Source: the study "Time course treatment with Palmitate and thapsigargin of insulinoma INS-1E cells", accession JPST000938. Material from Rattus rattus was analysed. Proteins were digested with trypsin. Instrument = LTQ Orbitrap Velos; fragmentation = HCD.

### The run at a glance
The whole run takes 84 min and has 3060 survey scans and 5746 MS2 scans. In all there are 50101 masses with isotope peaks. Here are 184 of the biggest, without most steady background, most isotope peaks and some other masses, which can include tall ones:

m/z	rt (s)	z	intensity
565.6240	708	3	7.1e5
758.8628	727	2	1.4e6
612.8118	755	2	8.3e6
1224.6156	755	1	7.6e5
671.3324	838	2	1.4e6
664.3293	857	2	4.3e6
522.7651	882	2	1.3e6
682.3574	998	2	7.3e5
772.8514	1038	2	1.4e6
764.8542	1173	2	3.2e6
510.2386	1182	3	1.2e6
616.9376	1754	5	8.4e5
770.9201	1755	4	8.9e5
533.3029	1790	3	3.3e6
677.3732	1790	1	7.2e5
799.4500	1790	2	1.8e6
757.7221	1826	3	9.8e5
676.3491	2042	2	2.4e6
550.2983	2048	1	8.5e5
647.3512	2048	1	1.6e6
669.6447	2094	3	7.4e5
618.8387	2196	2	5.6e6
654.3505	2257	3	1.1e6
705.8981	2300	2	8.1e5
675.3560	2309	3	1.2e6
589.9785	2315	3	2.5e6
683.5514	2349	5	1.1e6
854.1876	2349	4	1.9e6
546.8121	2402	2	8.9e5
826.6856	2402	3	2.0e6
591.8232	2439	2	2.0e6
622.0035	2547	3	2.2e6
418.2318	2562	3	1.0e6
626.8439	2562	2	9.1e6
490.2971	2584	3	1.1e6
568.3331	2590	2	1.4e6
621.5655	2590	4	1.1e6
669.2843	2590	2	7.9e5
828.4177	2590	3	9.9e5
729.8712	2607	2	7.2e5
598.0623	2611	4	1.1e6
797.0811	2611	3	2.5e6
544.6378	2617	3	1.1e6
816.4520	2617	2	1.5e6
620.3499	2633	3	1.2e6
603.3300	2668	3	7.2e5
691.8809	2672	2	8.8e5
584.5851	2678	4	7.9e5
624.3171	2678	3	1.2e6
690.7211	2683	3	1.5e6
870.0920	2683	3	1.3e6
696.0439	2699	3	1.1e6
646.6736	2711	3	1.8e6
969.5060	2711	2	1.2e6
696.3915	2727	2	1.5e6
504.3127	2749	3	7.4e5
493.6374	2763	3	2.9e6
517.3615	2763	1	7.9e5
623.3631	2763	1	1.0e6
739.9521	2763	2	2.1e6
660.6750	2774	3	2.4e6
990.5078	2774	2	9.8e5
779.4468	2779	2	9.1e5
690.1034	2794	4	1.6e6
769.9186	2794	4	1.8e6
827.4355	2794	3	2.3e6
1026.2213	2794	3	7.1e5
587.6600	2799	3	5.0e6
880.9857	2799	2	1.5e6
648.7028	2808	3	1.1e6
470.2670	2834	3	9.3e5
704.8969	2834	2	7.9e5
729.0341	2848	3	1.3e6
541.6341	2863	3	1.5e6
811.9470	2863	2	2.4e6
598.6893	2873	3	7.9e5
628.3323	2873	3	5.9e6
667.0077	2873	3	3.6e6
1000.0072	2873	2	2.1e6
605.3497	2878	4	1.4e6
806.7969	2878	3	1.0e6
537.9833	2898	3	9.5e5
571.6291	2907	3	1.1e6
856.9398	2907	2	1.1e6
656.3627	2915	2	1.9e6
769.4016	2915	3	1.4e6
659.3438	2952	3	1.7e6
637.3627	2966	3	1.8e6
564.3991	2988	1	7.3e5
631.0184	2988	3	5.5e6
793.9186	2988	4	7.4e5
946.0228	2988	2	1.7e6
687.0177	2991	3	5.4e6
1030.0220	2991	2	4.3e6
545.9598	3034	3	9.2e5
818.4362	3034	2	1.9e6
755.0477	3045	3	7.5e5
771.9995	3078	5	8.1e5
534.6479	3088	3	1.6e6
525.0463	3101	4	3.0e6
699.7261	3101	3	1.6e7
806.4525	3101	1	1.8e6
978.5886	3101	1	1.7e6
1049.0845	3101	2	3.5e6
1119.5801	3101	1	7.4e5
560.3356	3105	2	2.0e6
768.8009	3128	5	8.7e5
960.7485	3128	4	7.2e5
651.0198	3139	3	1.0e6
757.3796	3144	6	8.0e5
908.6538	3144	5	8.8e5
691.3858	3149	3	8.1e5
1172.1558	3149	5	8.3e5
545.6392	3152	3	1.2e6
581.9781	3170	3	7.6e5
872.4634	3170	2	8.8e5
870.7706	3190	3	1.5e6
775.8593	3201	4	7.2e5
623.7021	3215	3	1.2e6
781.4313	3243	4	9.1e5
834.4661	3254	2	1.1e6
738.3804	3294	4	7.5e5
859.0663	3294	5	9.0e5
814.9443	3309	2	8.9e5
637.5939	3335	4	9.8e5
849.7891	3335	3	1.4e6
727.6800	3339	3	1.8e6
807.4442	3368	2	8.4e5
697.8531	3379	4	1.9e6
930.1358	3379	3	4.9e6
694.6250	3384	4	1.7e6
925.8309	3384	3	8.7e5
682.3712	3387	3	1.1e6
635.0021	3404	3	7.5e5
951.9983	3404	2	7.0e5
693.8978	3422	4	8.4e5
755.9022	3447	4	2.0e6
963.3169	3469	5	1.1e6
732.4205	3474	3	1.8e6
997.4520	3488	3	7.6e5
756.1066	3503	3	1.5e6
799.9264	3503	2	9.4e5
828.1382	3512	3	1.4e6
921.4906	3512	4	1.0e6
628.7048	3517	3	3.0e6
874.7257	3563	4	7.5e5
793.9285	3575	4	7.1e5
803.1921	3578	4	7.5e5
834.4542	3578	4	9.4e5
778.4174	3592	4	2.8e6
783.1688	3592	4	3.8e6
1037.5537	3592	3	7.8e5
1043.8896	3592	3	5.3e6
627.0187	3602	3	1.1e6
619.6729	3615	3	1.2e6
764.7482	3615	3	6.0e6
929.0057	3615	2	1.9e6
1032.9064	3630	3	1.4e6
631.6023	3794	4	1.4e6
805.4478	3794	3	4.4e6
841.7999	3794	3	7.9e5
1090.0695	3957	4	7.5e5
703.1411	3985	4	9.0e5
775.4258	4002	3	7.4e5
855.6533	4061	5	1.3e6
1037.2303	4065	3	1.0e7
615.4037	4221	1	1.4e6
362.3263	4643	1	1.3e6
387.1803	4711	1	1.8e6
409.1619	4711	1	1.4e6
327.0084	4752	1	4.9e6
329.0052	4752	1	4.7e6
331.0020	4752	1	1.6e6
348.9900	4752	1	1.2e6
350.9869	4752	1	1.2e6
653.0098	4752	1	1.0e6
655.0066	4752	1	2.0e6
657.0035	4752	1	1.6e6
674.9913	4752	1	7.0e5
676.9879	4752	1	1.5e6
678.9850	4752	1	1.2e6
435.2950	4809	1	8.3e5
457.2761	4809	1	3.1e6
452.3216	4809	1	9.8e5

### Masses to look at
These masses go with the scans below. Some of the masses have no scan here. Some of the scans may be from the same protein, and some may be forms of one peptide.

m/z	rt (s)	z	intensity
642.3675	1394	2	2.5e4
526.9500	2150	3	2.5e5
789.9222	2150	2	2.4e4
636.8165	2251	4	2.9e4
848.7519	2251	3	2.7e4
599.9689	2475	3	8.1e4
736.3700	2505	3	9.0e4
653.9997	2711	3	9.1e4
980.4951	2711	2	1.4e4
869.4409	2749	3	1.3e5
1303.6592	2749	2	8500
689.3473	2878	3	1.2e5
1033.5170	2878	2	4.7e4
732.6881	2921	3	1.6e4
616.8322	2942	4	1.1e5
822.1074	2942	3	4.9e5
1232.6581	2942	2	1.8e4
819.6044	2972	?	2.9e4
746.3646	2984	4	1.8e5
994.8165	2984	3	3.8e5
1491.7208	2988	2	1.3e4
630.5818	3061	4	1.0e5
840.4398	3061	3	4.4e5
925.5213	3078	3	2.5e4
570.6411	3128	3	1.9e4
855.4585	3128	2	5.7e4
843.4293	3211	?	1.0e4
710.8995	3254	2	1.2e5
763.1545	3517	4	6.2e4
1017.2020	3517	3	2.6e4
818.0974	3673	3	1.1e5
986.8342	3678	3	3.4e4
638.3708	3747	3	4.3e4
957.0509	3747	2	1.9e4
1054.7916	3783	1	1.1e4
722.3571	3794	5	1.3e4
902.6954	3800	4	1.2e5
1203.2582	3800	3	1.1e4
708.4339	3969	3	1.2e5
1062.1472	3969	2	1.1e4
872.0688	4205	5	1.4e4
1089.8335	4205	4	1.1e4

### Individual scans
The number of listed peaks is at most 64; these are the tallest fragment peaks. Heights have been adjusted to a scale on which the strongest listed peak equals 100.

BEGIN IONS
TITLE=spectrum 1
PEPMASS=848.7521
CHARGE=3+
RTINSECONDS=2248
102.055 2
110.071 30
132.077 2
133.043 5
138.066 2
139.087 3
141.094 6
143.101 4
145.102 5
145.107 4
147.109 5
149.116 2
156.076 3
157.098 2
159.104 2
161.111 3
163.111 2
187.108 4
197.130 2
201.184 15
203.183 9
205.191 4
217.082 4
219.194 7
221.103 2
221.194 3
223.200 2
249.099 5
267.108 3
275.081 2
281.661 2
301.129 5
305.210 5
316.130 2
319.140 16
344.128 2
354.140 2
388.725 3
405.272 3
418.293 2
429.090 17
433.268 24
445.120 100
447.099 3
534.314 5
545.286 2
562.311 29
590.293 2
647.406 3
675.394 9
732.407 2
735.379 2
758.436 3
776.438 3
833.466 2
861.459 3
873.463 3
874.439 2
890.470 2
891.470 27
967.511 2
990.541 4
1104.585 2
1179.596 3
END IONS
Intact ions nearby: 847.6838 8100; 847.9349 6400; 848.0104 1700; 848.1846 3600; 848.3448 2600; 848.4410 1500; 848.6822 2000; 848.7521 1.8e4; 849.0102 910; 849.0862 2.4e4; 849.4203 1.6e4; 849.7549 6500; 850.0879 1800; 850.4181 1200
Interpretation: (itraq8)-QELTDVNC(cam)TPDK(itraq8)SEHY - confident
Peak assignments:
mz,ion
102.055,imm. E
110.071,imm. H
133.043,imm. C(cam)
301.129,y2-H2O
305.210,cleaved tag
319.140,y2
354.140,int SEH
405.272,a1
433.268,b1
534.314,a2
545.286,b2-NH3
562.311,b2
590.293,y7²⁺
647.406,a3
675.394,b3
732.407,int PDK(itraq8)S
758.436,b4-H2O
776.438,b4
861.459,int PDK(itraq8)SE
873.463,b5-H2O
874.439,b5-NH3
891.470,b5
967.511,y5
990.541,b6
1104.585,b7
1179.596,y7

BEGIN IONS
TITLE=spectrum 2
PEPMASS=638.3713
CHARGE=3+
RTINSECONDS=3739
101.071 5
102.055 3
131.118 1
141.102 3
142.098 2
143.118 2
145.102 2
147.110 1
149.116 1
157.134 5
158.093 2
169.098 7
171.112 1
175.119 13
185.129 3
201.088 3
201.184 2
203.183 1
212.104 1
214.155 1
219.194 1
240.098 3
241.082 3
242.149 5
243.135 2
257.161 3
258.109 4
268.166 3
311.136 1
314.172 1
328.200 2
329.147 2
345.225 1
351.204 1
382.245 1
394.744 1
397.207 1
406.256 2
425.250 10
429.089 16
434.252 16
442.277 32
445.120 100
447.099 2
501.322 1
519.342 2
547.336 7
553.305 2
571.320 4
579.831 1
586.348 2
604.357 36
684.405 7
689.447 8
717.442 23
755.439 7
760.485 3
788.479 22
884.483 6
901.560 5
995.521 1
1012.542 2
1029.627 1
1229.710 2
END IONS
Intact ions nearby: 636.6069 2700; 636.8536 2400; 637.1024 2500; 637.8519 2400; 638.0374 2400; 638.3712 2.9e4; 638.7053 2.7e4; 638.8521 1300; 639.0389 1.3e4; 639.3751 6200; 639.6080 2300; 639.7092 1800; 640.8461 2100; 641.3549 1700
Interpretation: (itraq8)-ELGLALQEALEPAVR - confident
Peak assignments:
mz,ion
101.071,imm. Q
102.055,imm. E
141.102,int PA-CO
143.118,int LG-CO
157.134,int LA-CO
158.093,y1-NH3
169.098,int PA
171.112,int LG
175.119,y1
185.129,int LA
201.088,int EA
214.155,int LQ-CO
240.098,int QE-H2O
242.149,int LQ
243.135,int LE
257.161,y2-NH3
258.109,int QE
268.166,int PAV
311.136,int QEA-H2O
314.172,int EAL
328.200,y3-NH3
329.147,int QEA
345.225,y3
397.207,int EPAV
406.256,a1
425.250,y4-NH3
434.252,b1
442.277,y4
519.342,a2
547.336,b2
553.305,y5-H2O
571.320,y5
586.348,b3-H2O
604.357,b3
684.405,y6
689.447,a4
717.442,b4
755.439,y7
760.485,a5
788.479,b5
884.483,y8
901.560,b6
995.521,y9-NH3
1012.542,y9
1029.627,b7
1229.710,b9

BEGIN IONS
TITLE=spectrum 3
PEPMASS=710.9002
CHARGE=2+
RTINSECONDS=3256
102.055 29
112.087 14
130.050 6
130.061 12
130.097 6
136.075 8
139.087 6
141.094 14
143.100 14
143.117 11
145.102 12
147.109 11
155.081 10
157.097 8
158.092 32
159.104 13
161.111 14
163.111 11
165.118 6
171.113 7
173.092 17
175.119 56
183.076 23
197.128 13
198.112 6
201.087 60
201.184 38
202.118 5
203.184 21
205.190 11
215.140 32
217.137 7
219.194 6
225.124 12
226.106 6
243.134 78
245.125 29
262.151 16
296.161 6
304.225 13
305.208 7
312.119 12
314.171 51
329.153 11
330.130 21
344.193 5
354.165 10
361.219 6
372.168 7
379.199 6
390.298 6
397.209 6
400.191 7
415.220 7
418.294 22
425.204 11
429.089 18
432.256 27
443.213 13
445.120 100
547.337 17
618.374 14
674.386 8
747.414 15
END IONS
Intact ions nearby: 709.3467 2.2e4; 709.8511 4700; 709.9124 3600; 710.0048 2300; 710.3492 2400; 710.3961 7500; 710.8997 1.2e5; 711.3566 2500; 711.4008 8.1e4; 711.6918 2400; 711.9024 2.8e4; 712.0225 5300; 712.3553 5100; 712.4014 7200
Interpretation: (itraq8)-LEAELEAVSR - confident
Peak assignments:
mz,ion
102.055,imm. E
112.087,imm. R-NH3
158.092,y1-NH3
175.119,y1
245.125,y2-NH3
262.151,y2
296.161,int AEL-H2O
305.208,cleaved tag
312.119,int EAE-H2O
314.171,int AEL
330.130,int EAE
344.193,y3-NH3
361.219,y3
390.298,a1
418.294,b1
432.256,y4
443.213,int EAEL
547.337,b2
618.374,b3
674.386,y6
747.414,b4

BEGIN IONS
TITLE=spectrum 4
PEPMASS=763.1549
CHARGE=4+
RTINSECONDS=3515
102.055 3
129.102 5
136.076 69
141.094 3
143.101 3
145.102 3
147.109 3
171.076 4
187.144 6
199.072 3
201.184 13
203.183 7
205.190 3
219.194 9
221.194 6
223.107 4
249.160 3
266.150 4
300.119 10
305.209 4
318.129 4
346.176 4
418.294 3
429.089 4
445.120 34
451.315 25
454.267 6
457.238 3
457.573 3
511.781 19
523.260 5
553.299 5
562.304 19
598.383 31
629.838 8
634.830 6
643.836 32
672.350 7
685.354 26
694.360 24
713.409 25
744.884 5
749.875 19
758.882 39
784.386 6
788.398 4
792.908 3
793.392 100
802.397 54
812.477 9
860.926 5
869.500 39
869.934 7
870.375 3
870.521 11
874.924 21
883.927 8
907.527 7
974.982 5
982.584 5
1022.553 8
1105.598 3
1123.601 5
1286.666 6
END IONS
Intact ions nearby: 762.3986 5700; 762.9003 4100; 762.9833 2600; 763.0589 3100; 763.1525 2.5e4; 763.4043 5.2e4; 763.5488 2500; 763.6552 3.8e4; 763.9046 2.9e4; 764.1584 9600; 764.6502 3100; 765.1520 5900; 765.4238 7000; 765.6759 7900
Interpretation: (itraq8)-LRFADDTYTESYISTIGVDFK(itraq8) - confident
Peak assignments:
mz,ion
102.055,imm. E
136.076,imm. Y
300.119,int TES-H2O
305.209,cleaved tag
318.129,int TES
418.294,b1
451.315,y1
454.267,b5²⁺
511.781,b6²⁺
553.299,b7-H2O²⁺
562.304,b7²⁺
598.383,y2
634.830,b8-H2O²⁺
643.836,b8²⁺
685.354,b9-H2O²⁺
694.360,b9²⁺
713.409,y3
749.875,b10-H2O²⁺
758.882,b10²⁺
793.392,b11-H2O²⁺
802.397,b11²⁺
812.477,y4
869.500,y5
874.924,b12-H2O²⁺
883.927,b12²⁺
907.527,b5
974.982,b14-H2O²⁺
982.584,y6
1022.553,b6
1105.598,b7-H2O
1123.601,b7
1286.666,b8

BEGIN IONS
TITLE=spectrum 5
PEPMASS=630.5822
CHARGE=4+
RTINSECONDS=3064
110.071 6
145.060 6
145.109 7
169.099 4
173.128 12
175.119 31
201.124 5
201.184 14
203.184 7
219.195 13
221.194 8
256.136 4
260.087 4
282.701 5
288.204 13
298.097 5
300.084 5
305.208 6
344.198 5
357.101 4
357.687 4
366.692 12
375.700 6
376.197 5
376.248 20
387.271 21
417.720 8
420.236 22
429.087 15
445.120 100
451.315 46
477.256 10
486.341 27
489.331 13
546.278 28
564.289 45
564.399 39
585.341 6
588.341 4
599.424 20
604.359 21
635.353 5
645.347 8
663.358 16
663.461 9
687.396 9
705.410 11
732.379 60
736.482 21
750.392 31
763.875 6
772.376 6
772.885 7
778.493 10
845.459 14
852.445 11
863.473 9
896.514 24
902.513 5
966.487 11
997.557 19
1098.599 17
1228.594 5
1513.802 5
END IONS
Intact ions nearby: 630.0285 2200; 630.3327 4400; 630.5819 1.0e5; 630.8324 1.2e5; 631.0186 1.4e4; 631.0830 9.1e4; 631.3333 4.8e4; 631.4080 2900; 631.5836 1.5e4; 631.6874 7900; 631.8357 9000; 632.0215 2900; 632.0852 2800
Interpretation: (itraq8)-DGSVSILGSDDATTC(cam)HIVVLR - confident
Peak assignments:
mz,ion
110.071,imm. H
145.060,int GS
173.128,int SI-CO
175.119,y1
201.124,int SI
260.087,int GSD
288.204,y2
298.097,int C(cam)H
305.208,cleaved tag
387.271,y3
420.236,b1
477.256,b2
486.341,y4
546.278,b3-H2O
564.289,b3
599.424,y5
645.347,b4-H2O
663.358,b4
732.379,b5-H2O
736.482,y6
750.392,b5
763.875,y14-NH3²⁺
772.376,y14²⁺
772.885,y14²⁺ M+1
845.459,b6-H2O
863.473,b6
896.514,y7
997.557,y8
1098.599,y9

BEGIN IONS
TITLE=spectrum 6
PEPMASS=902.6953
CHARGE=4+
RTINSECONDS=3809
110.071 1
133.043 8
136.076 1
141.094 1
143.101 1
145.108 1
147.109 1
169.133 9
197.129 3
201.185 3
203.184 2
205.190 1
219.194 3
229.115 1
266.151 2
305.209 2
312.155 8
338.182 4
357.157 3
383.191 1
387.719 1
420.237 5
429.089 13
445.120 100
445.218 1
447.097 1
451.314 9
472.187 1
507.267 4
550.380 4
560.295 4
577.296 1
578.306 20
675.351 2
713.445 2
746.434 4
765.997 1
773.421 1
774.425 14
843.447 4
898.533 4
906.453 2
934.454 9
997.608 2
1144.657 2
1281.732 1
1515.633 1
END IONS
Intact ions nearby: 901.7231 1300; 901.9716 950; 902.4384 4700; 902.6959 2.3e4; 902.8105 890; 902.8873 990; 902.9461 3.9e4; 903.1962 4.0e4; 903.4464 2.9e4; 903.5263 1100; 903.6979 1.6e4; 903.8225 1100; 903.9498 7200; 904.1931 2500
Interpretation: (itraq8)-DSAPVC(cam)PVDASGC(cam)FTEEVTHFVGQYVK(itraq8) - confident
Peak assignments:
mz,ion
110.071,imm. H
133.043,imm. C(cam)
136.076,imm. Y
305.209,cleaved tag
312.155,int PVD
338.182,int VTH
357.157,int PVC(cam)
383.191,int PVDA
420.237,b1
451.314,y1
472.187,int C(cam)PVD
507.267,b2
550.380,y2
560.295,b3-H2O
578.306,b3
675.351,b4
713.445,y3
746.434,a5
774.425,b5
898.533,y5
906.453,a6
934.454,b6
1144.657,y7
1281.732,y8

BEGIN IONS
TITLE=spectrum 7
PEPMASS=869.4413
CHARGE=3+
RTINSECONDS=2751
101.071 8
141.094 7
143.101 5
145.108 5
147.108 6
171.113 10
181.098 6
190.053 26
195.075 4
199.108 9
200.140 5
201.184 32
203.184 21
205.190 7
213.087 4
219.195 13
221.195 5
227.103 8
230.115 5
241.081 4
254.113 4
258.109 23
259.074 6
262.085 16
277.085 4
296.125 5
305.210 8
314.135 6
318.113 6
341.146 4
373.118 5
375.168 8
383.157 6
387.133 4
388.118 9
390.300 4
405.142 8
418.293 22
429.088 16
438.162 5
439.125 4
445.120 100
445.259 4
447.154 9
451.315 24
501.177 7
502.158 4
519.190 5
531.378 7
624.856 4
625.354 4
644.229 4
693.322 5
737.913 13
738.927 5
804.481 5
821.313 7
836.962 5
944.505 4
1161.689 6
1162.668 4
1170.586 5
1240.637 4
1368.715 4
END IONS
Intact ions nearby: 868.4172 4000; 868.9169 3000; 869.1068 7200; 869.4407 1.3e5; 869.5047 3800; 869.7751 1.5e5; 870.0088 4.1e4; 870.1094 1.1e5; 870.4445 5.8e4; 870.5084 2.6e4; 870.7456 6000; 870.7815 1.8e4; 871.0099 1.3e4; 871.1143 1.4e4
Interpretation: (ac)-M(ox)QEM(ox)NLLPTPESPVTRQEK(itraq8) - confident
Peak assignments:
mz,ion
101.071,imm. Q
190.053,b1
254.113,b2-CH4SO
305.210,cleaved tag
318.113,b2
383.157,b3-CH4SO
447.154,b3
451.315,y1
644.229,b5-CH4SO
737.913,y10²⁺
821.313,b6
836.962,y12²⁺
1161.689,y7

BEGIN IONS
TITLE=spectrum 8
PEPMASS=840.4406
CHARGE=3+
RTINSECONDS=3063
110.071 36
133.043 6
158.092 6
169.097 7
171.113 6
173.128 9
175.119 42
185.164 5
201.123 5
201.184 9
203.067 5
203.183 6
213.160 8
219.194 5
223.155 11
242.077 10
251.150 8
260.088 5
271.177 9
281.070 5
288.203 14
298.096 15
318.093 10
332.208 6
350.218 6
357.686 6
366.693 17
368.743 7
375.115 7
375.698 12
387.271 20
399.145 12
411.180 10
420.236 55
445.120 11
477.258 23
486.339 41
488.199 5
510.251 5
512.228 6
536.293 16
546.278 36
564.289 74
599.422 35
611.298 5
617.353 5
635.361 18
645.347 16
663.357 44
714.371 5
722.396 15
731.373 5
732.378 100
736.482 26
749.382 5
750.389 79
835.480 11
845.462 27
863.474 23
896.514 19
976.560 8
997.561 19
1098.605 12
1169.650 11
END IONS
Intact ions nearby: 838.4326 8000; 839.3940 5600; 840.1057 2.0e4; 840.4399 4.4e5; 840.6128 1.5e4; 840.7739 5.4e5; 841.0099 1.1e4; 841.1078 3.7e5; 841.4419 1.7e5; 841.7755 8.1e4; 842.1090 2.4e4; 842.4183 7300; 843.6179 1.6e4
Same neutral mass as scan 5, at another charge and at about the same time. The peaks in common include scan 5's y2, y3, y4, y5, y6, y7, y8 and y9.
Interpretation: (itraq8)-DGSVSILGSDDATTC(cam)HIVVLR - confident
Peak assignments:
mz,ion
110.071,imm. H
133.043,imm. C(cam)
158.092,y1-NH3
171.113,int LG
173.128,int SI-CO
175.119,y1
185.164,int IV-CO
201.123,int SI
203.067,int SD
213.160,int IV
223.155,int HI-CO
242.077,int GSD-H2O
251.150,int HI
260.088,int GSD
271.177,y2-NH3
288.203,y2
298.096,int C(cam)H
318.093,int SDD
350.218,int HIV
368.743,y6²⁺
375.115,int GSDD
387.271,y3
399.145,int TC(cam)H
411.180,int C(cam)HI
420.236,b1
477.258,b2
486.339,y4
510.251,int C(cam)HIV
512.228,int TC(cam)HI
536.293,a3
546.278,b3-H2O
564.289,b3
599.422,y5
635.361,a4
645.347,b4-H2O
663.357,b4
722.396,a5
732.378,b5-H2O
736.482,y6
750.389,b5
835.480,a6
845.462,b6-H2O
863.474,b6
896.514,y7
976.560,b7
997.561,y8
1098.605,y9
1169.650,y10

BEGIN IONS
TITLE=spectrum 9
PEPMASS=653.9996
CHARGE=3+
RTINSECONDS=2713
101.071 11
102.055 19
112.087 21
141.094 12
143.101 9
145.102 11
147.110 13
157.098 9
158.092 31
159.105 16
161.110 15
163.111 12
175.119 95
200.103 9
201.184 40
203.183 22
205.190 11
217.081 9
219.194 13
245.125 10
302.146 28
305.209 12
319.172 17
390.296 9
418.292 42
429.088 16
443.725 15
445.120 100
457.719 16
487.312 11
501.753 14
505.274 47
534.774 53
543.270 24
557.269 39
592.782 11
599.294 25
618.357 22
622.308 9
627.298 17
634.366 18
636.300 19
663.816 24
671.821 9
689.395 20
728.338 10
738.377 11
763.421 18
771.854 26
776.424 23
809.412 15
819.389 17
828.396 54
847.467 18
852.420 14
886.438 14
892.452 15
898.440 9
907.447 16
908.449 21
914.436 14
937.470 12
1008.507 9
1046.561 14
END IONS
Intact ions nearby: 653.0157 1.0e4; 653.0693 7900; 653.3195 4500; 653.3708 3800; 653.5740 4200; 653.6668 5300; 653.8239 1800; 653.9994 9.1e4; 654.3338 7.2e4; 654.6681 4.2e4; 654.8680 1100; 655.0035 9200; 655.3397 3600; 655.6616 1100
Interpretation: (itraq8)-LSEEEAQASAISVGSR + a sodium ion in place of a proton (+21.982 Da) (site open) - fairly confident
Peak assignments:
mz,ion
101.071,imm. Q
102.055,imm. E
112.087,imm. R-NH3
158.092,y1-NH3
175.119,y1
245.125,y2-NH3
302.146,y3-NH3
305.209,cleaved tag
319.172,y3
418.292,b1
487.312,b2-H2O
505.274,y5
599.294,y12²⁺
618.357,y6
634.366,b3
663.816,y13²⁺
689.395,y7
728.338,y14²⁺
763.421,b4
771.854,y15²⁺
776.424,y8
847.467,y9
886.438,a5
914.436,b5
1046.561,y11

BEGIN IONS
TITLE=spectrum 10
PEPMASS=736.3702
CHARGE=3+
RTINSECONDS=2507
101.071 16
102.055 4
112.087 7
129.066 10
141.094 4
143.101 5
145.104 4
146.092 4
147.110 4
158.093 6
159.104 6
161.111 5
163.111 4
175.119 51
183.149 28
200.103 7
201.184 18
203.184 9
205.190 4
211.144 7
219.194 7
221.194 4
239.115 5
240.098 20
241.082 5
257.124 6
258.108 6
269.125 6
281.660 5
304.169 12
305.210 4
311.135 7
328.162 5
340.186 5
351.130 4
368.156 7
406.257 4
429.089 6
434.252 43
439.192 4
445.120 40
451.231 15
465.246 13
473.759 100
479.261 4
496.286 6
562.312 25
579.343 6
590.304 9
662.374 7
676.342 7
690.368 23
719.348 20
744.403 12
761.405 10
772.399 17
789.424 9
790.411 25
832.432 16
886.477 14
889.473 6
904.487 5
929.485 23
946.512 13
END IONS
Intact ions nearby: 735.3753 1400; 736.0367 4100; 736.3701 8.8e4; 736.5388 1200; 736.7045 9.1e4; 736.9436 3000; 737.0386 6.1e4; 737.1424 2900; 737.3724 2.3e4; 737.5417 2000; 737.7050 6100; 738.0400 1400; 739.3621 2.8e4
Interpretation: (itraq8)-EQQAQQEDPIERFER - confident
Peak assignments:
mz,ion
101.071,imm. Q
102.055,imm. E
112.087,imm. R-NH3
158.093,y1-NH3
175.119,y1
183.149,int PI-CO
200.103,int QA
211.144,int PI
240.098,int QE-H2O
257.124,int QQ
258.108,int QE
304.169,y2
305.210,cleaved tag
328.162,int QQA
340.186,int PIE
406.257,a1
434.252,b1
451.231,y3
465.246,y7-NH3²⁺
473.759,y7²⁺
496.286,int PIER
562.312,b2
590.304,y4-NH3
662.374,a3
690.368,b3
719.348,y5-NH3
744.403,b4-NH3
761.405,b4
772.399,int PIERFE
832.432,y6-NH3
889.473,b5
929.485,y7-NH3
946.512,y7

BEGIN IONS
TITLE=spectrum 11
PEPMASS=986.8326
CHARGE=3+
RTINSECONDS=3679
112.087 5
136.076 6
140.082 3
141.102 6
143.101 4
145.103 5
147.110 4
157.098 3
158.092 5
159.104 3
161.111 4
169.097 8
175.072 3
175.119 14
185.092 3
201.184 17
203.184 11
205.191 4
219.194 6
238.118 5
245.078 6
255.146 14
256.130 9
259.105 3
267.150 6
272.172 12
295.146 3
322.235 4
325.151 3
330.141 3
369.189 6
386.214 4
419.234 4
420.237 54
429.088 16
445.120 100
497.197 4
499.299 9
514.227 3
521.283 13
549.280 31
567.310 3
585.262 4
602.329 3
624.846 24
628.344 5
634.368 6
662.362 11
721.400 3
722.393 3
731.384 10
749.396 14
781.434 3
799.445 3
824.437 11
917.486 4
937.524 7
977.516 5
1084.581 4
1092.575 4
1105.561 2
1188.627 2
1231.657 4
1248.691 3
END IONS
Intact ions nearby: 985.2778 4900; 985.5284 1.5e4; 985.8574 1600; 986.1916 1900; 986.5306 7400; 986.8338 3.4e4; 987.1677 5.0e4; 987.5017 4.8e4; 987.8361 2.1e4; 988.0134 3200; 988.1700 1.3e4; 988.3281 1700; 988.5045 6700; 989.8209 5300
Interpretation: (itraq8)-DELSPASSGNAVYDFFIGRELNPR - fairly confident
Peak assignments:
mz,ion
112.087,imm. R-NH3
136.076,imm. Y
141.102,int PA-CO
157.098,int SP-CO
158.092,y1-NH3
169.097,int PA
175.072,int SS
175.119,y1
185.092,int SP
238.118,int SPA-H2O
255.146,y2-NH3
256.130,int SPA
259.105,int SGN
267.150,int FF-CO
272.172,y2
295.146,int FF
330.141,int SGNA
369.189,y3-NH3
386.214,y3
420.237,b1
499.299,y4
514.227,int PASSGN
521.283,a2
549.280,b2
624.846,y10²⁺
628.344,y5
634.368,a3
662.362,b3
721.400,a4
731.384,b4-H2O
749.396,b4
824.437,y7-NH3
917.486,b6
937.524,y8-NH3
1084.581,y9-NH3
1105.561,y20²⁺
1231.657,y10-NH3
1248.691,y10

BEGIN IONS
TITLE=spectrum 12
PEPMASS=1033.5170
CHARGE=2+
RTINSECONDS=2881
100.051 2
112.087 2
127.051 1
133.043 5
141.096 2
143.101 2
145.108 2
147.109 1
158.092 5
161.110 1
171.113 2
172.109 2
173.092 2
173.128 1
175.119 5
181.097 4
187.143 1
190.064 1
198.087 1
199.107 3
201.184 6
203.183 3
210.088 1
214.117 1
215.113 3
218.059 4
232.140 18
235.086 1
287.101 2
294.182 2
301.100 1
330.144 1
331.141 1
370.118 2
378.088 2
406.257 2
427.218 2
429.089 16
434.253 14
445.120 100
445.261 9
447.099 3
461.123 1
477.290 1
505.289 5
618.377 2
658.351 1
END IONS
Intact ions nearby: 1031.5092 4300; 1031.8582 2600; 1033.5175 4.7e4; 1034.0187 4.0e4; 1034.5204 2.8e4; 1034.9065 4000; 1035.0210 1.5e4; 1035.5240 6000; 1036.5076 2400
Interpretation: (itraq8)-EALC(cam)GC(cam)TVNVPTLDGR - fairly confident
Peak assignments:
mz,ion
112.087,imm. R-NH3
133.043,imm. C(cam)
158.092,y1-NH3
175.119,y1
215.113,y2-NH3
232.140,y2
330.144,y3-NH3
331.141,int LC(cam)G
378.088,int C(cam)GC(cam)
406.257,a1
427.218,int PTLD
434.253,b1
505.289,b2
618.377,b3
658.351,y6

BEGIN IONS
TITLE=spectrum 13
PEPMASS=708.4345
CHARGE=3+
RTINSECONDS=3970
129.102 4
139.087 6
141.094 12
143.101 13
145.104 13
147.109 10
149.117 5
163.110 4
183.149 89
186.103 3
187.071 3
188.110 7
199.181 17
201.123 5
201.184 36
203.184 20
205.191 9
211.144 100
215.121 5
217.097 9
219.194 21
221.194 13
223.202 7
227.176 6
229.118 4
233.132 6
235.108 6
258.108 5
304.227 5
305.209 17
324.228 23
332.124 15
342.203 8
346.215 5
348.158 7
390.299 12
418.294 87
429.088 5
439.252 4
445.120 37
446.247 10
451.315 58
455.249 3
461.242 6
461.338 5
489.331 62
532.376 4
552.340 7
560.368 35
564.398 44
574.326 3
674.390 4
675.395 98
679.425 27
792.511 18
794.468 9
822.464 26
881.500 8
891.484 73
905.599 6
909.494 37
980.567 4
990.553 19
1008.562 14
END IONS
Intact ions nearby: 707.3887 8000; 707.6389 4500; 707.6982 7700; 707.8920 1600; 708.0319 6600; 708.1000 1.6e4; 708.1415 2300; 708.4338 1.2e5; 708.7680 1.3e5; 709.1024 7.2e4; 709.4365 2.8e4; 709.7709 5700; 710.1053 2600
Interpretation: (itraq8)-LAADFSVPLIIDIK(itraq8) - confident
Peak assignments:
mz,ion
183.149,int PL-CO
187.071,int AD
199.181,int LI-CO
201.123,int ID-CO
211.144,int PL
217.097,int FS-H2O
227.176,int LI
229.118,int ID
235.108,int FS
258.108,int AAD
305.209,cleaved tag
324.228,int PLI
342.203,int IID
390.299,a1
418.294,b1
451.315,y1
461.338,a2
489.331,b2
532.376,a3
552.340,int PLIID
560.368,b3
564.398,y2
675.395,b4
679.425,y3
792.511,y4
794.468,a5
822.464,b5
881.500,a6
891.484,b6-H2O
905.599,y5
909.494,b6
980.567,a7
990.553,b7-H2O
1008.562,b7

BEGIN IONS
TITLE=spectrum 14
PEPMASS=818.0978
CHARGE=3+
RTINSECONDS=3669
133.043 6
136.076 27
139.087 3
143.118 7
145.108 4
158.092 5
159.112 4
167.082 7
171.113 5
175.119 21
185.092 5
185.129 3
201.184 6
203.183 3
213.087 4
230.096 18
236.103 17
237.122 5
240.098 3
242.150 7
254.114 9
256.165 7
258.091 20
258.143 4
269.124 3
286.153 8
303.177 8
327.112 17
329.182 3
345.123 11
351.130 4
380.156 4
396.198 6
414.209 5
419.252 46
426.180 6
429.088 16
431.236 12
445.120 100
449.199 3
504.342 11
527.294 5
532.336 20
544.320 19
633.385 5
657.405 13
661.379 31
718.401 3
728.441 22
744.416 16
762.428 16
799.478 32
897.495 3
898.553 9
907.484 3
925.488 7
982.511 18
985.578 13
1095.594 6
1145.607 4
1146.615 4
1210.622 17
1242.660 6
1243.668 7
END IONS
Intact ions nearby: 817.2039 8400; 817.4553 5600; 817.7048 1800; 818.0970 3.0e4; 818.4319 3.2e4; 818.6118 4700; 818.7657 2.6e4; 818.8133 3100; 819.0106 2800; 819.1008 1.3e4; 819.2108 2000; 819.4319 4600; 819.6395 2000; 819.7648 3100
Interpretation: (itraq8)-NLETYGLDPC(cam)SVAAILQQR - confident
Peak assignments:
mz,ion
133.043,imm. C(cam)
136.076,imm. Y
143.118,int GL-CO
158.092,y1-NH3
171.113,int GL
175.119,y1
185.092,int DP-CO
185.129,int AI
213.087,int DP
230.096,int PC(cam)-CO
242.150,int LQ
256.165,int AAI
258.091,int PC(cam)
258.143,int SVA
286.153,y2-NH3
303.177,y2
327.112,int PC(cam)S-H2O
329.182,int SVAA
345.123,int PC(cam)S
414.209,y3-NH3
419.252,b1
431.236,y3
449.199,int YGLD
504.342,a2
527.294,y4-NH3
532.336,b2
544.320,y4
633.385,a3
657.405,y5
661.379,b3
728.441,y6
744.416,b4-H2O
762.428,b4
799.478,y7
897.495,a5
898.553,y8
907.484,b5-H2O
925.488,b5
982.511,b6
985.578,y9
1095.594,b7
1145.607,y10
1146.615,y10 M+1
1210.622,b8
1242.660,y11
1243.668,y11 M+1

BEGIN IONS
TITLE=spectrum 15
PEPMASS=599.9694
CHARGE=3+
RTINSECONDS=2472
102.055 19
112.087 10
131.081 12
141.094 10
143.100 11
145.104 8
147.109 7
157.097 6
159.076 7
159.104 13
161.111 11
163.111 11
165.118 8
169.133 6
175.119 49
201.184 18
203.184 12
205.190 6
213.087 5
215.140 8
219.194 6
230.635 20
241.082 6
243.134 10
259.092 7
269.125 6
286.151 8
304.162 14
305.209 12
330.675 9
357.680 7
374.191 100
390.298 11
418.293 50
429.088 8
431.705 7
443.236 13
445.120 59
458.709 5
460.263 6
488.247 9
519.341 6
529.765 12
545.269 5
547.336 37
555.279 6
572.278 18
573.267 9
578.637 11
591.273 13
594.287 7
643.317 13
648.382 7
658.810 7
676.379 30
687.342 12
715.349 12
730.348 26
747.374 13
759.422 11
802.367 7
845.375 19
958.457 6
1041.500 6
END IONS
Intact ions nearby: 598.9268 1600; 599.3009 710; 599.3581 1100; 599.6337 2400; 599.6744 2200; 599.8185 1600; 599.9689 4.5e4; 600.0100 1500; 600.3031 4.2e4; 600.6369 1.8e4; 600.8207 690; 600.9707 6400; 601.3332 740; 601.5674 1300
Interpretation: (itraq8)-IEEM(ox)LDSAERER - confident
Peak assignments:
mz,ion
102.055,imm. E
112.087,imm. R-NH3
131.081,int SA-CO
159.076,int SA
175.119,y1
230.635,y3²⁺
241.082,int EE-H2O
259.092,int EE
286.151,y2-H2O
304.162,y2
305.209,cleaved tag
330.675,y5²⁺
374.191,y6²⁺
390.298,a1
418.293,b1
431.705,y7²⁺
443.236,y3-NH3
460.263,y3
488.247,y8²⁺
519.341,a2
547.336,b2
572.278,y4-NH3
578.637,precursor-CH4SO³⁺
643.317,y5-NH3
648.382,a3
676.379,b3
730.348,y6-NH3
747.374,y6
759.422,b4-CH4SO
845.375,y7-NH3
958.457,y8-NH3

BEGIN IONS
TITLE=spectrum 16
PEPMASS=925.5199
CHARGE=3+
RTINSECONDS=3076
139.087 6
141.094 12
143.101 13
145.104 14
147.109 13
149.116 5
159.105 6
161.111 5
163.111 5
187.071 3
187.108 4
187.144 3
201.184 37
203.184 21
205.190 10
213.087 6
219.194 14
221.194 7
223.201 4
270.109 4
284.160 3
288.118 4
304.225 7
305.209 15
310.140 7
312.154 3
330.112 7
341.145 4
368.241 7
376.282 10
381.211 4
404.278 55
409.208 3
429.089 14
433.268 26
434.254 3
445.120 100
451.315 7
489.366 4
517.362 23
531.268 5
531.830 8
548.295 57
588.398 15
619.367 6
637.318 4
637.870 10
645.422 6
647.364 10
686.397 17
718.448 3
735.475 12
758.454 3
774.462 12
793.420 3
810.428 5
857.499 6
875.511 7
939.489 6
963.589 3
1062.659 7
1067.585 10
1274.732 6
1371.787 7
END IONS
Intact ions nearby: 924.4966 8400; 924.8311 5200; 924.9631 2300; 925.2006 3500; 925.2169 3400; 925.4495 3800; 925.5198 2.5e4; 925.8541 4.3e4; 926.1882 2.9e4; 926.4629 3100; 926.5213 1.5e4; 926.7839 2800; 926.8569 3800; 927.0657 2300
Interpretation: (itraq8)-VLAGETLSVNDPPDVLDRQK(itraq8) - confident
Peak assignments:
mz,ion
270.109,int GET-H2O
288.118,int GET
305.209,cleaved tag
310.140,int DPP
312.154,int PDV
368.241,y3²⁺
376.282,a1
404.278,b1
409.208,int PPDV
451.315,y1
489.366,a2
517.362,b2
531.830,y6²⁺
588.398,b3
637.318,int PPDVLD
637.870,y8²⁺
645.422,b4
686.397,y9²⁺
718.448,y3-NH3
735.475,y3
774.462,b5
857.499,b6-H2O
875.511,b6
963.589,y5
1062.659,y6
1274.732,y8
1371.787,y9

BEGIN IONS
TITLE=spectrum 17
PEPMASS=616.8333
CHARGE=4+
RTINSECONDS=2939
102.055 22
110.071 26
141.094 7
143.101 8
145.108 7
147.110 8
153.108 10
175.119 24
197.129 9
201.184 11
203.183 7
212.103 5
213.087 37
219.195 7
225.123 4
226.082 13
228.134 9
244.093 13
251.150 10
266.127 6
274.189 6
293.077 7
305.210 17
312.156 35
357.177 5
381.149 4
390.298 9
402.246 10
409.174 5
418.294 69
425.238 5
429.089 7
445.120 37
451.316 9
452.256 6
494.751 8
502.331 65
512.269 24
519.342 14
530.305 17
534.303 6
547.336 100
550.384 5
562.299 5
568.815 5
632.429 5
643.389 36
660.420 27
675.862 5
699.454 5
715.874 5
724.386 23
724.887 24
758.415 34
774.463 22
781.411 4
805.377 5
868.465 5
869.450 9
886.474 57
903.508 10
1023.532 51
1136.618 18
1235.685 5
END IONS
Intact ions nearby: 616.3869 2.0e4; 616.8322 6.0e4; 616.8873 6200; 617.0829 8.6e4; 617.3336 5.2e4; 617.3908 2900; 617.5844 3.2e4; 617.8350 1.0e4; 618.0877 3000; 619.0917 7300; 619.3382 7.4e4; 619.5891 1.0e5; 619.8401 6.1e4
Interpretation: (itraq8)-LELNENPDVLHQDIQQVR - confident
Peak assignments:
mz,ion
102.055,imm. E
110.071,imm. H
175.119,y1
212.103,int NP
213.087,int PD
226.082,int NE-H2O
228.134,int LN
244.093,int NE
251.150,int LH
266.127,int HQ
274.189,y2
305.210,cleaved tag
312.156,int PDV
357.177,int ELN
381.149,int HQD
390.298,a1
402.246,y3
418.294,b1
425.238,int PDVL
512.269,y8²⁺
519.342,a2
530.305,y4
547.336,b2
562.299,int PDVLH
568.815,y9²⁺
632.429,a3
643.389,y5
660.420,b3
675.862,y11²⁺
715.874,y12-NH3²⁺
724.386,y12²⁺
724.887,y12²⁺ M+1
758.415,y6
774.463,b4
781.411,y13²⁺
868.465,y7-H2O
869.450,y7-NH3
886.474,y7
903.508,b5
1023.532,y8
1136.618,y9
1235.685,y10

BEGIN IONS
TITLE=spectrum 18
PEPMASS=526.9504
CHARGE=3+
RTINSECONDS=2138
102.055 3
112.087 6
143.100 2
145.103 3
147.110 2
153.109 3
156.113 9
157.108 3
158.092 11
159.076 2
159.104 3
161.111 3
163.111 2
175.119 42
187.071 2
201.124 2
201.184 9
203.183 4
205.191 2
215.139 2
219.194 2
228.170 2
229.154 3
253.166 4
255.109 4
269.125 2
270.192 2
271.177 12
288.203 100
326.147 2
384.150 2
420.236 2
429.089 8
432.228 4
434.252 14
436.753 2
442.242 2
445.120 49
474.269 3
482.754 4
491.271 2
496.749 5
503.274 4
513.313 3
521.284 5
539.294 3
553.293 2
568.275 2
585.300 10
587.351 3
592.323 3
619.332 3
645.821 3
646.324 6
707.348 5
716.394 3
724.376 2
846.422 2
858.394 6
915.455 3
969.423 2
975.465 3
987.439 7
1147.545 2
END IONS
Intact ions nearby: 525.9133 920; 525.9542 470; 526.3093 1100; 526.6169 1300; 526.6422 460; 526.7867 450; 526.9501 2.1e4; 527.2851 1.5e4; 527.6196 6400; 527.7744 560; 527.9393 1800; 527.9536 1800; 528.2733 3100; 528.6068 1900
Interpretation: (itraq8)-ESADREIADLR - confident
Peak assignments:
mz,ion
102.055,imm. E
112.087,imm. R-NH3
157.108,y1-H2O
158.092,y1-NH3
159.076,int SA
175.119,y1
187.071,int AD
270.192,y2-H2O
271.177,y2-NH3
288.203,y2
432.228,b5²⁺
434.252,b1
436.753,y7²⁺
474.269,y4
496.749,b6²⁺
503.274,b2-H2O
521.284,b2
553.293,b7²⁺
587.351,y5
592.323,b3
646.324,b9²⁺
707.348,b4
716.394,y6
846.422,b5-NH3
975.465,b6-NH3

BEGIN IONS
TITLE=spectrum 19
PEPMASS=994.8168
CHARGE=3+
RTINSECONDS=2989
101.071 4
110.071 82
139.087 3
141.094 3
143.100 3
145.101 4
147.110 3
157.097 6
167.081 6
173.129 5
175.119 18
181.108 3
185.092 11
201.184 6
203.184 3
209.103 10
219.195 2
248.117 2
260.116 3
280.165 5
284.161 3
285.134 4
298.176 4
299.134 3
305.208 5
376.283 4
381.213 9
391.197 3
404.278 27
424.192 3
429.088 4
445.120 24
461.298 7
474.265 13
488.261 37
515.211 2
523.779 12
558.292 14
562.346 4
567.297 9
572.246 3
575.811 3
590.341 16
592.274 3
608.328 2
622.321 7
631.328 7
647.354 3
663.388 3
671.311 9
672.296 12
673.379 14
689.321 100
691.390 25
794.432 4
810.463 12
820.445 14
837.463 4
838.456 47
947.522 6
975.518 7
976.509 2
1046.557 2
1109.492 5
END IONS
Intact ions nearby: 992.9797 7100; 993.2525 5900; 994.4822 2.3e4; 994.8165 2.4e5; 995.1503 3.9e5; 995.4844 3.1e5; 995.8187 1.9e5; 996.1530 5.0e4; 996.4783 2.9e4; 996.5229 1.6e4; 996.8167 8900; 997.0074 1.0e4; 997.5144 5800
Interpretation: (itraq8)-VGETFHASQPSLTVDGFTDPSNSER - confident
Peak assignments:
mz,ion
101.071,imm. Q
110.071,imm. H
157.097,int PS-CO
167.081,int PS-H2O
175.119,y1
181.108,int HA-CO
185.092,int PS
209.103,int HA
280.165,int PSL-H2O
285.134,int FH
298.176,int PSL
299.134,int PSN
305.208,cleaved tag
376.283,a1
391.197,y3
404.278,b1
424.192,int HASQ
461.298,b2
488.261,b6²⁺
515.211,int PSNSE
523.779,b7²⁺
558.292,b8-H2O²⁺
562.346,a3
567.297,b8²⁺
590.341,b3
592.274,y5
622.321,b9-H2O²⁺
631.328,b9²⁺
663.388,a4
671.311,y6-H2O
672.296,y6-NH3
673.379,b4-H2O
689.321,y6
691.390,b4
810.463,a5
820.445,b5-H2O
838.456,b5
947.522,a6
975.518,b6
976.509,b6 M+1
1046.557,b7
1109.492,y10

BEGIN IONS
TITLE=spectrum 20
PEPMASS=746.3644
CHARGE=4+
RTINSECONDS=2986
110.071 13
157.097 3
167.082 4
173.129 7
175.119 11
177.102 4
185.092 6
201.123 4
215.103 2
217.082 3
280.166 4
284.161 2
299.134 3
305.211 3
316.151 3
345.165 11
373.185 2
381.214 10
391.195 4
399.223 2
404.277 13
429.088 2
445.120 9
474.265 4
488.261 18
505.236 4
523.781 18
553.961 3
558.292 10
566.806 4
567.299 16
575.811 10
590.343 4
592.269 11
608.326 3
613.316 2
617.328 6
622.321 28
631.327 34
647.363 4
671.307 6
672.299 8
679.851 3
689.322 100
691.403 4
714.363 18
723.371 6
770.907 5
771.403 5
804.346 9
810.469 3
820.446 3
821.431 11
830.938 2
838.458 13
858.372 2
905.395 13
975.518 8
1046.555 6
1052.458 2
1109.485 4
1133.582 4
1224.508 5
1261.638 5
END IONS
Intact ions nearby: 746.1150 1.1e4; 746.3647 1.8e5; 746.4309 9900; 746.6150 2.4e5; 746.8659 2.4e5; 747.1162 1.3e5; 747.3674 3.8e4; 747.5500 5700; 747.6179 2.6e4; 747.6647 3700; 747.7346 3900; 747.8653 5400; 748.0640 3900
Same neutral mass as scan 19, in a different charge state and at about the same time. Recurring here: scan 19's b7²⁺, b8²⁺, b9²⁺, y1, y3, y5, y6 and y10.
Interpretation: (itraq8)-VGETFHASQPSLTVDGFTDPSNSER - confident
Peak assignments:
mz,ion
110.071,imm. H
157.097,int PS-CO
167.082,int PS-H2O
173.129,int SL-CO
175.119,y1
185.092,int PS
201.123,int SL
215.103,int VD
217.082,int TD
299.134,int PSN
305.211,cleaved tag
316.151,int TVD
345.165,y6²⁺
373.185,y3-H2O
391.195,y3
399.223,int PSLT
404.277,b1
488.261,b6²⁺
505.236,y4
523.781,b7²⁺
558.292,b8-H2O²⁺
567.299,b8²⁺
590.343,b3
592.269,y5
613.316,int PSLTVD
622.321,b9-H2O²⁺
631.327,b9²⁺
671.307,y6-H2O
672.299,y6-NH3
679.851,b10²⁺
689.322,y6
714.363,b11-H2O²⁺
723.371,b11²⁺
770.907,b12-H2O²⁺
771.403,b12-NH3²⁺
804.346,y7
810.469,a5
820.446,b5-H2O
821.431,b13-H2O²⁺
838.458,b5
905.395,y8
975.518,b6
1046.555,b7
1052.458,y9
1109.485,y10
1133.582,b8
1224.508,y11
1261.638,b9

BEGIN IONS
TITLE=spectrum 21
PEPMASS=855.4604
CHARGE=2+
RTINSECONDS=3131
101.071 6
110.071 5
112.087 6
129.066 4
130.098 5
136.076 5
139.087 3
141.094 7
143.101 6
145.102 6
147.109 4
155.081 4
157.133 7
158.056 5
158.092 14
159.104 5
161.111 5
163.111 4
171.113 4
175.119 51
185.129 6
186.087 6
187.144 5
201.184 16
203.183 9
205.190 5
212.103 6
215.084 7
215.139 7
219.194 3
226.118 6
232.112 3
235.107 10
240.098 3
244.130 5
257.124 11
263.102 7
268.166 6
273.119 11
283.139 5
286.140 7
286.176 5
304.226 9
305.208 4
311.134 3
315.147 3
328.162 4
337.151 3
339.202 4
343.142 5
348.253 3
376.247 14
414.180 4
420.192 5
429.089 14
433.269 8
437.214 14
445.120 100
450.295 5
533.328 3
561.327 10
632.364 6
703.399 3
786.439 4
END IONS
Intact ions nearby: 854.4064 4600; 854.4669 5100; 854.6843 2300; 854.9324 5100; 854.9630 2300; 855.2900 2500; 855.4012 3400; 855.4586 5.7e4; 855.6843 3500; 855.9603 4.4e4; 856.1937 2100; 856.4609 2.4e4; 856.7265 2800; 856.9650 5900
Interpretation: (itraq8)-AGQAATLALGDFDR - confident
Peak assignments:
mz,ion
101.071,imm. Q
112.087,imm. R-NH3
158.092,y1-NH3
175.119,y1
226.118,int AAT-H2O
244.130,int AAT
257.124,int GQA
268.166,int ATL-H2O
273.119,y2-NH3
286.140,int LGD
286.176,int ATL
305.208,cleaved tag
328.162,int GQAA
348.253,a1
376.247,b1
433.269,b2
437.214,y3
533.328,a3
561.327,b3
632.364,b4
703.399,b5
786.439,b6-H2O

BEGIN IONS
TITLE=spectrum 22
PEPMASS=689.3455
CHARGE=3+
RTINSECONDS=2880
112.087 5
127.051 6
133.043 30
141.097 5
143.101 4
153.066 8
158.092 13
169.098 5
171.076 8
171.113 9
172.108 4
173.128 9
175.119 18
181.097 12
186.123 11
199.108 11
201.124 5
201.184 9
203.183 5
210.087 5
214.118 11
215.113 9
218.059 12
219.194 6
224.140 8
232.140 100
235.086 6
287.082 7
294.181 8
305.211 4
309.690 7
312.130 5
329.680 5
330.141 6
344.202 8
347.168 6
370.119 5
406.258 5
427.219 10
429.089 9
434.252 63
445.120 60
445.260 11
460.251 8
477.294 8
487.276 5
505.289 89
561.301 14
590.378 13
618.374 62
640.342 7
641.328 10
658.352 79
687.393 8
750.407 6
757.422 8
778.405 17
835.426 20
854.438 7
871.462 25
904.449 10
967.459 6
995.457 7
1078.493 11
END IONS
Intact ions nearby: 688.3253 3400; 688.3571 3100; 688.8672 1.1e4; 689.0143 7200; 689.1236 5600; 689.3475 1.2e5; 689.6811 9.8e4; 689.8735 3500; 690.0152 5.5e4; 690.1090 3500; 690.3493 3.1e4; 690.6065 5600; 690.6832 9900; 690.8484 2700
Same neutral mass as scan 12, in a different charge state and at about the same time. The peaks in common include that scan's b1, b2, b3, y1, y2 and y6.
Interpretation: (itraq8)-EALC(cam)GC(cam)TVNVPTLDGR - confident
Peak assignments:
mz,ion
112.087,imm. R-NH3
133.043,imm. C(cam)
158.092,y1-NH3
171.113,int PT-CO
173.128,int TV-CO
175.119,y1
181.097,int PT-H2O
186.123,int VN-CO
199.108,int PT
201.124,int TV
214.118,int VN
215.113,y2-NH3
218.059,int C(cam)G
232.140,y2
305.211,cleaved tag
329.680,y6²⁺
330.141,y3-NH3
347.168,y3
406.258,a1
427.219,int PTLD
434.252,b1
460.251,y4
477.294,a2
487.276,b2-H2O
505.289,b2
561.301,y5
590.378,a3
618.374,b3
640.342,y6-H2O
641.328,y6-NH3
658.352,y6
750.407,a4
757.422,y7
778.405,b4
835.426,b5
854.438,y8-NH3
871.462,y8
967.459,a6
995.457,b6
1078.493,b7-H2O

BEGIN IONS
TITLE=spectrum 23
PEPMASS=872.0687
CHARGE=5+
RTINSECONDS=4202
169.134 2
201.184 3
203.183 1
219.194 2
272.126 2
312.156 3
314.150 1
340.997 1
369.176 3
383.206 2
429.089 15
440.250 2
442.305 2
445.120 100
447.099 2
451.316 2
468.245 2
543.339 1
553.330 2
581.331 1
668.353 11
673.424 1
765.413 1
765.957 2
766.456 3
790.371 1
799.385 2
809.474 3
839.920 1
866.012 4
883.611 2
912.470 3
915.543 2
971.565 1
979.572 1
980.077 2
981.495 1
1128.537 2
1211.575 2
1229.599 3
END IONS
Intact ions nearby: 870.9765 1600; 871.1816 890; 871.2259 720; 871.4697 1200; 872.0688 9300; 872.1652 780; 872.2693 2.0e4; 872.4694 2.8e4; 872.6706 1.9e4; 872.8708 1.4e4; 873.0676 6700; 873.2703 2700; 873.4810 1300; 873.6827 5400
Interpretation: (itraq8)-TFDPFSETPVDGVIAATC(cam)SVQVISGQFLSDK(itraq8)K(itraq8) - fairly confident
Peak assignments:
mz,ion
272.126,int VDG
312.156,int PVD
369.176,int PVDG
442.305,y2²⁺
451.316,y1
468.245,int PVDGV
543.339,y4²⁺
553.330,b2
581.331,int PVDGVI
668.353,b3
673.424,y6²⁺
765.413,b4
765.957,y8²⁺
766.456,y8²⁺ M+1
809.474,y9²⁺
866.012,y10²⁺
883.611,y2
912.470,b5
915.543,y11²⁺
979.572,y12²⁺
980.077,y12²⁺ M+1
981.495,b6-H2O
1128.537,b7
1211.575,b8-H2O
1229.599,b8

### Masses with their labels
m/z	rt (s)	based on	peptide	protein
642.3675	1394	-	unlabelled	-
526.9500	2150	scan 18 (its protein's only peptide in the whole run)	(itraq8)-ESADREIADLR	Rabep1 (rests on one peptide)
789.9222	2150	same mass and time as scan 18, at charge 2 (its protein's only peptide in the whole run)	(itraq8)-ESADREIADLR	Rabep1 (rests on one peptide)
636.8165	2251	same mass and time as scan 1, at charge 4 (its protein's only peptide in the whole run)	(itraq8)-QELTDVNC(cam)TPDK(itraq8)SEHY	Sirt1 (rests on one peptide)
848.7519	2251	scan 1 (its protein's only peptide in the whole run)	(itraq8)-QELTDVNC(cam)TPDK(itraq8)SEHY	Sirt1 (rests on one peptide)
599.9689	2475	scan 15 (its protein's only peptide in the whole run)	(itraq8)-IEEM(ox)LDSAERER	Mre11 (rests on one peptide)
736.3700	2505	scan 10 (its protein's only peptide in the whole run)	(itraq8)-EQQAQQEDPIERFER	Rabgap1 (rests on one peptide)
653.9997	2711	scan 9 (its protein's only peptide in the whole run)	(itraq8)-LSEEEAQASAISVGSR plus a sodium ion in place of a proton (+21.982 Da), site not determined	Tbcb (rests on one peptide)
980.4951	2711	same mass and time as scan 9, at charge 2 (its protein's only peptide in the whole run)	(itraq8)-LSEEEAQASAISVGSR and a sodium ion in place of a proton (+21.982 Da), position not fixed by the fragments	Tbcb (rests on one peptide)
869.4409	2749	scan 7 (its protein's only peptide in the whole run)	(ac)-M(ox)QEM(ox)NLLPTPESPVTRQEK(itraq8)	Psmc3 (rests on one peptide)
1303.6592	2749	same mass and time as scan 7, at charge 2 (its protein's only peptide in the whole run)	(ac)-M(ox)QEM(ox)NLLPTPESPVTRQEK(itraq8)	Psmc3 (rests on one peptide)
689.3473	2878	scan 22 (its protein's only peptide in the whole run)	(itraq8)-EALC(cam)GC(cam)TVNVPTLDGR	Dnajb1 (rests on one peptide)
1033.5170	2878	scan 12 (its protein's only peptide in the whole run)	(itraq8)-EALC(cam)GC(cam)TVNVPTLDGR	Dnajb1 (rests on one peptide)
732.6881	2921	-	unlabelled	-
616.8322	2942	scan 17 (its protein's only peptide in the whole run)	(itraq8)-LELNENPDVLHQDIQQVR	Clvs1 (rests on one peptide)
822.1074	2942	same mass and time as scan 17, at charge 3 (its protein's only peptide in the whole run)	(itraq8)-LELNENPDVLHQDIQQVR	Clvs1 (rests on one peptide)
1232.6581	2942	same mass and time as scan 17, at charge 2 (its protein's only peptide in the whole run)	(itraq8)-LELNENPDVLHQDIQQVR	Clvs1 (rests on one peptide)
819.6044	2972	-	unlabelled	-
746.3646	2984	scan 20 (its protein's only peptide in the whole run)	(itraq8)-VGETFHASQPSLTVDGFTDPSNSER	Smad2 (rests on one peptide)
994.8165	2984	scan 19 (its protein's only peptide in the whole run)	(itraq8)-VGETFHASQPSLTVDGFTDPSNSER	Smad2 (rests on one peptide)
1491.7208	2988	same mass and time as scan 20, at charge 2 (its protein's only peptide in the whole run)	(itraq8)-VGETFHASQPSLTVDGFTDPSNSER	Smad2 (rests on one peptide)
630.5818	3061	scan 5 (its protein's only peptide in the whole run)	(itraq8)-DGSVSILGSDDATTC(cam)HIVVLR	Ntan1 (rests on one peptide)
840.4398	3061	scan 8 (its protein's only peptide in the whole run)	(itraq8)-DGSVSILGSDDATTC(cam)HIVVLR	Ntan1 (rests on one peptide)
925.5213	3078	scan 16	(itraq8)-VLAGETLSVNDPPDVLDRQK(itraq8)	Ilf3
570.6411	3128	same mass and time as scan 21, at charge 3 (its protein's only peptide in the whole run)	(itraq8)-AGQAATLALGDFDR	Gtpbp2 (rests on one peptide)
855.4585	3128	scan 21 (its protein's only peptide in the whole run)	(itraq8)-AGQAATLALGDFDR	Gtpbp2 (rests on one peptide)
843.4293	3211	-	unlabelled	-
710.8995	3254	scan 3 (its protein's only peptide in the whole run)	(itraq8)-LEAELEAVSR	Clip2 (rests on one peptide)
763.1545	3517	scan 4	(itraq8)-LRFADDTYTESYISTIGVDFK(itraq8)	Rab1A (or a close relative)
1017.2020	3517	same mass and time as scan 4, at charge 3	(itraq8)-LRFADDTYTESYISTIGVDFK(itraq8)	Rab1A (or a close relative)
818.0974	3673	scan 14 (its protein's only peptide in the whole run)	(itraq8)-NLETYGLDPC(cam)SVAAILQQR	Eif2d (rests on one peptide)
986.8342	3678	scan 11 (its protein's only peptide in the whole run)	(itraq8)-DELSPASSGNAVYDFFIGRELNPR	Lbr (rests on one peptide)
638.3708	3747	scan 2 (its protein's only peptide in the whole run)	(itraq8)-ELGLALQEALEPAVR	Exosc6 (rests on one peptide)
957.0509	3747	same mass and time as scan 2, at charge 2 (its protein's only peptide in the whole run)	(itraq8)-ELGLALQEALEPAVR	Exosc6 (rests on one peptide)
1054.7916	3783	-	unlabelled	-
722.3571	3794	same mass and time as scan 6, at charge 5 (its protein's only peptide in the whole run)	(itraq8)-DSAPVC(cam)PVDASGC(cam)FTEEVTHFVGQYVK(itraq8)	Iars1 (rests on one peptide)
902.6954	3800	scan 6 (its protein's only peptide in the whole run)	(itraq8)-DSAPVC(cam)PVDASGC(cam)FTEEVTHFVGQYVK(itraq8)	Iars1 (rests on one peptide)
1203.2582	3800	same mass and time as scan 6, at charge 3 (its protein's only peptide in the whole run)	(itraq8)-DSAPVC(cam)PVDASGC(cam)FTEEVTHFVGQYVK(itraq8)	Iars1 (rests on one peptide)
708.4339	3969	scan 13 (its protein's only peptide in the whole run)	(itraq8)-LAADFSVPLIIDIK(itraq8)	Cad (rests on one peptide)
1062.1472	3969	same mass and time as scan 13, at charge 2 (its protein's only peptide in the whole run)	(itraq8)-LAADFSVPLIIDIK(itraq8)	Cad (rests on one peptide)
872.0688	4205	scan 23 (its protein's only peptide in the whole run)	(itraq8)-TFDPFSETPVDGVIAATC(cam)SVQVISGQFLSDK(itraq8)K(itraq8)	Plcb4 (rests on one peptide)
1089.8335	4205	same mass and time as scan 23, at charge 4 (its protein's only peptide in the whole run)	(itraq8)-TFDPFSETPVDGVIAATC(cam)SVQVISGQFLSDK(itraq8)K(itraq8)	Plcb4 (rests on one peptide)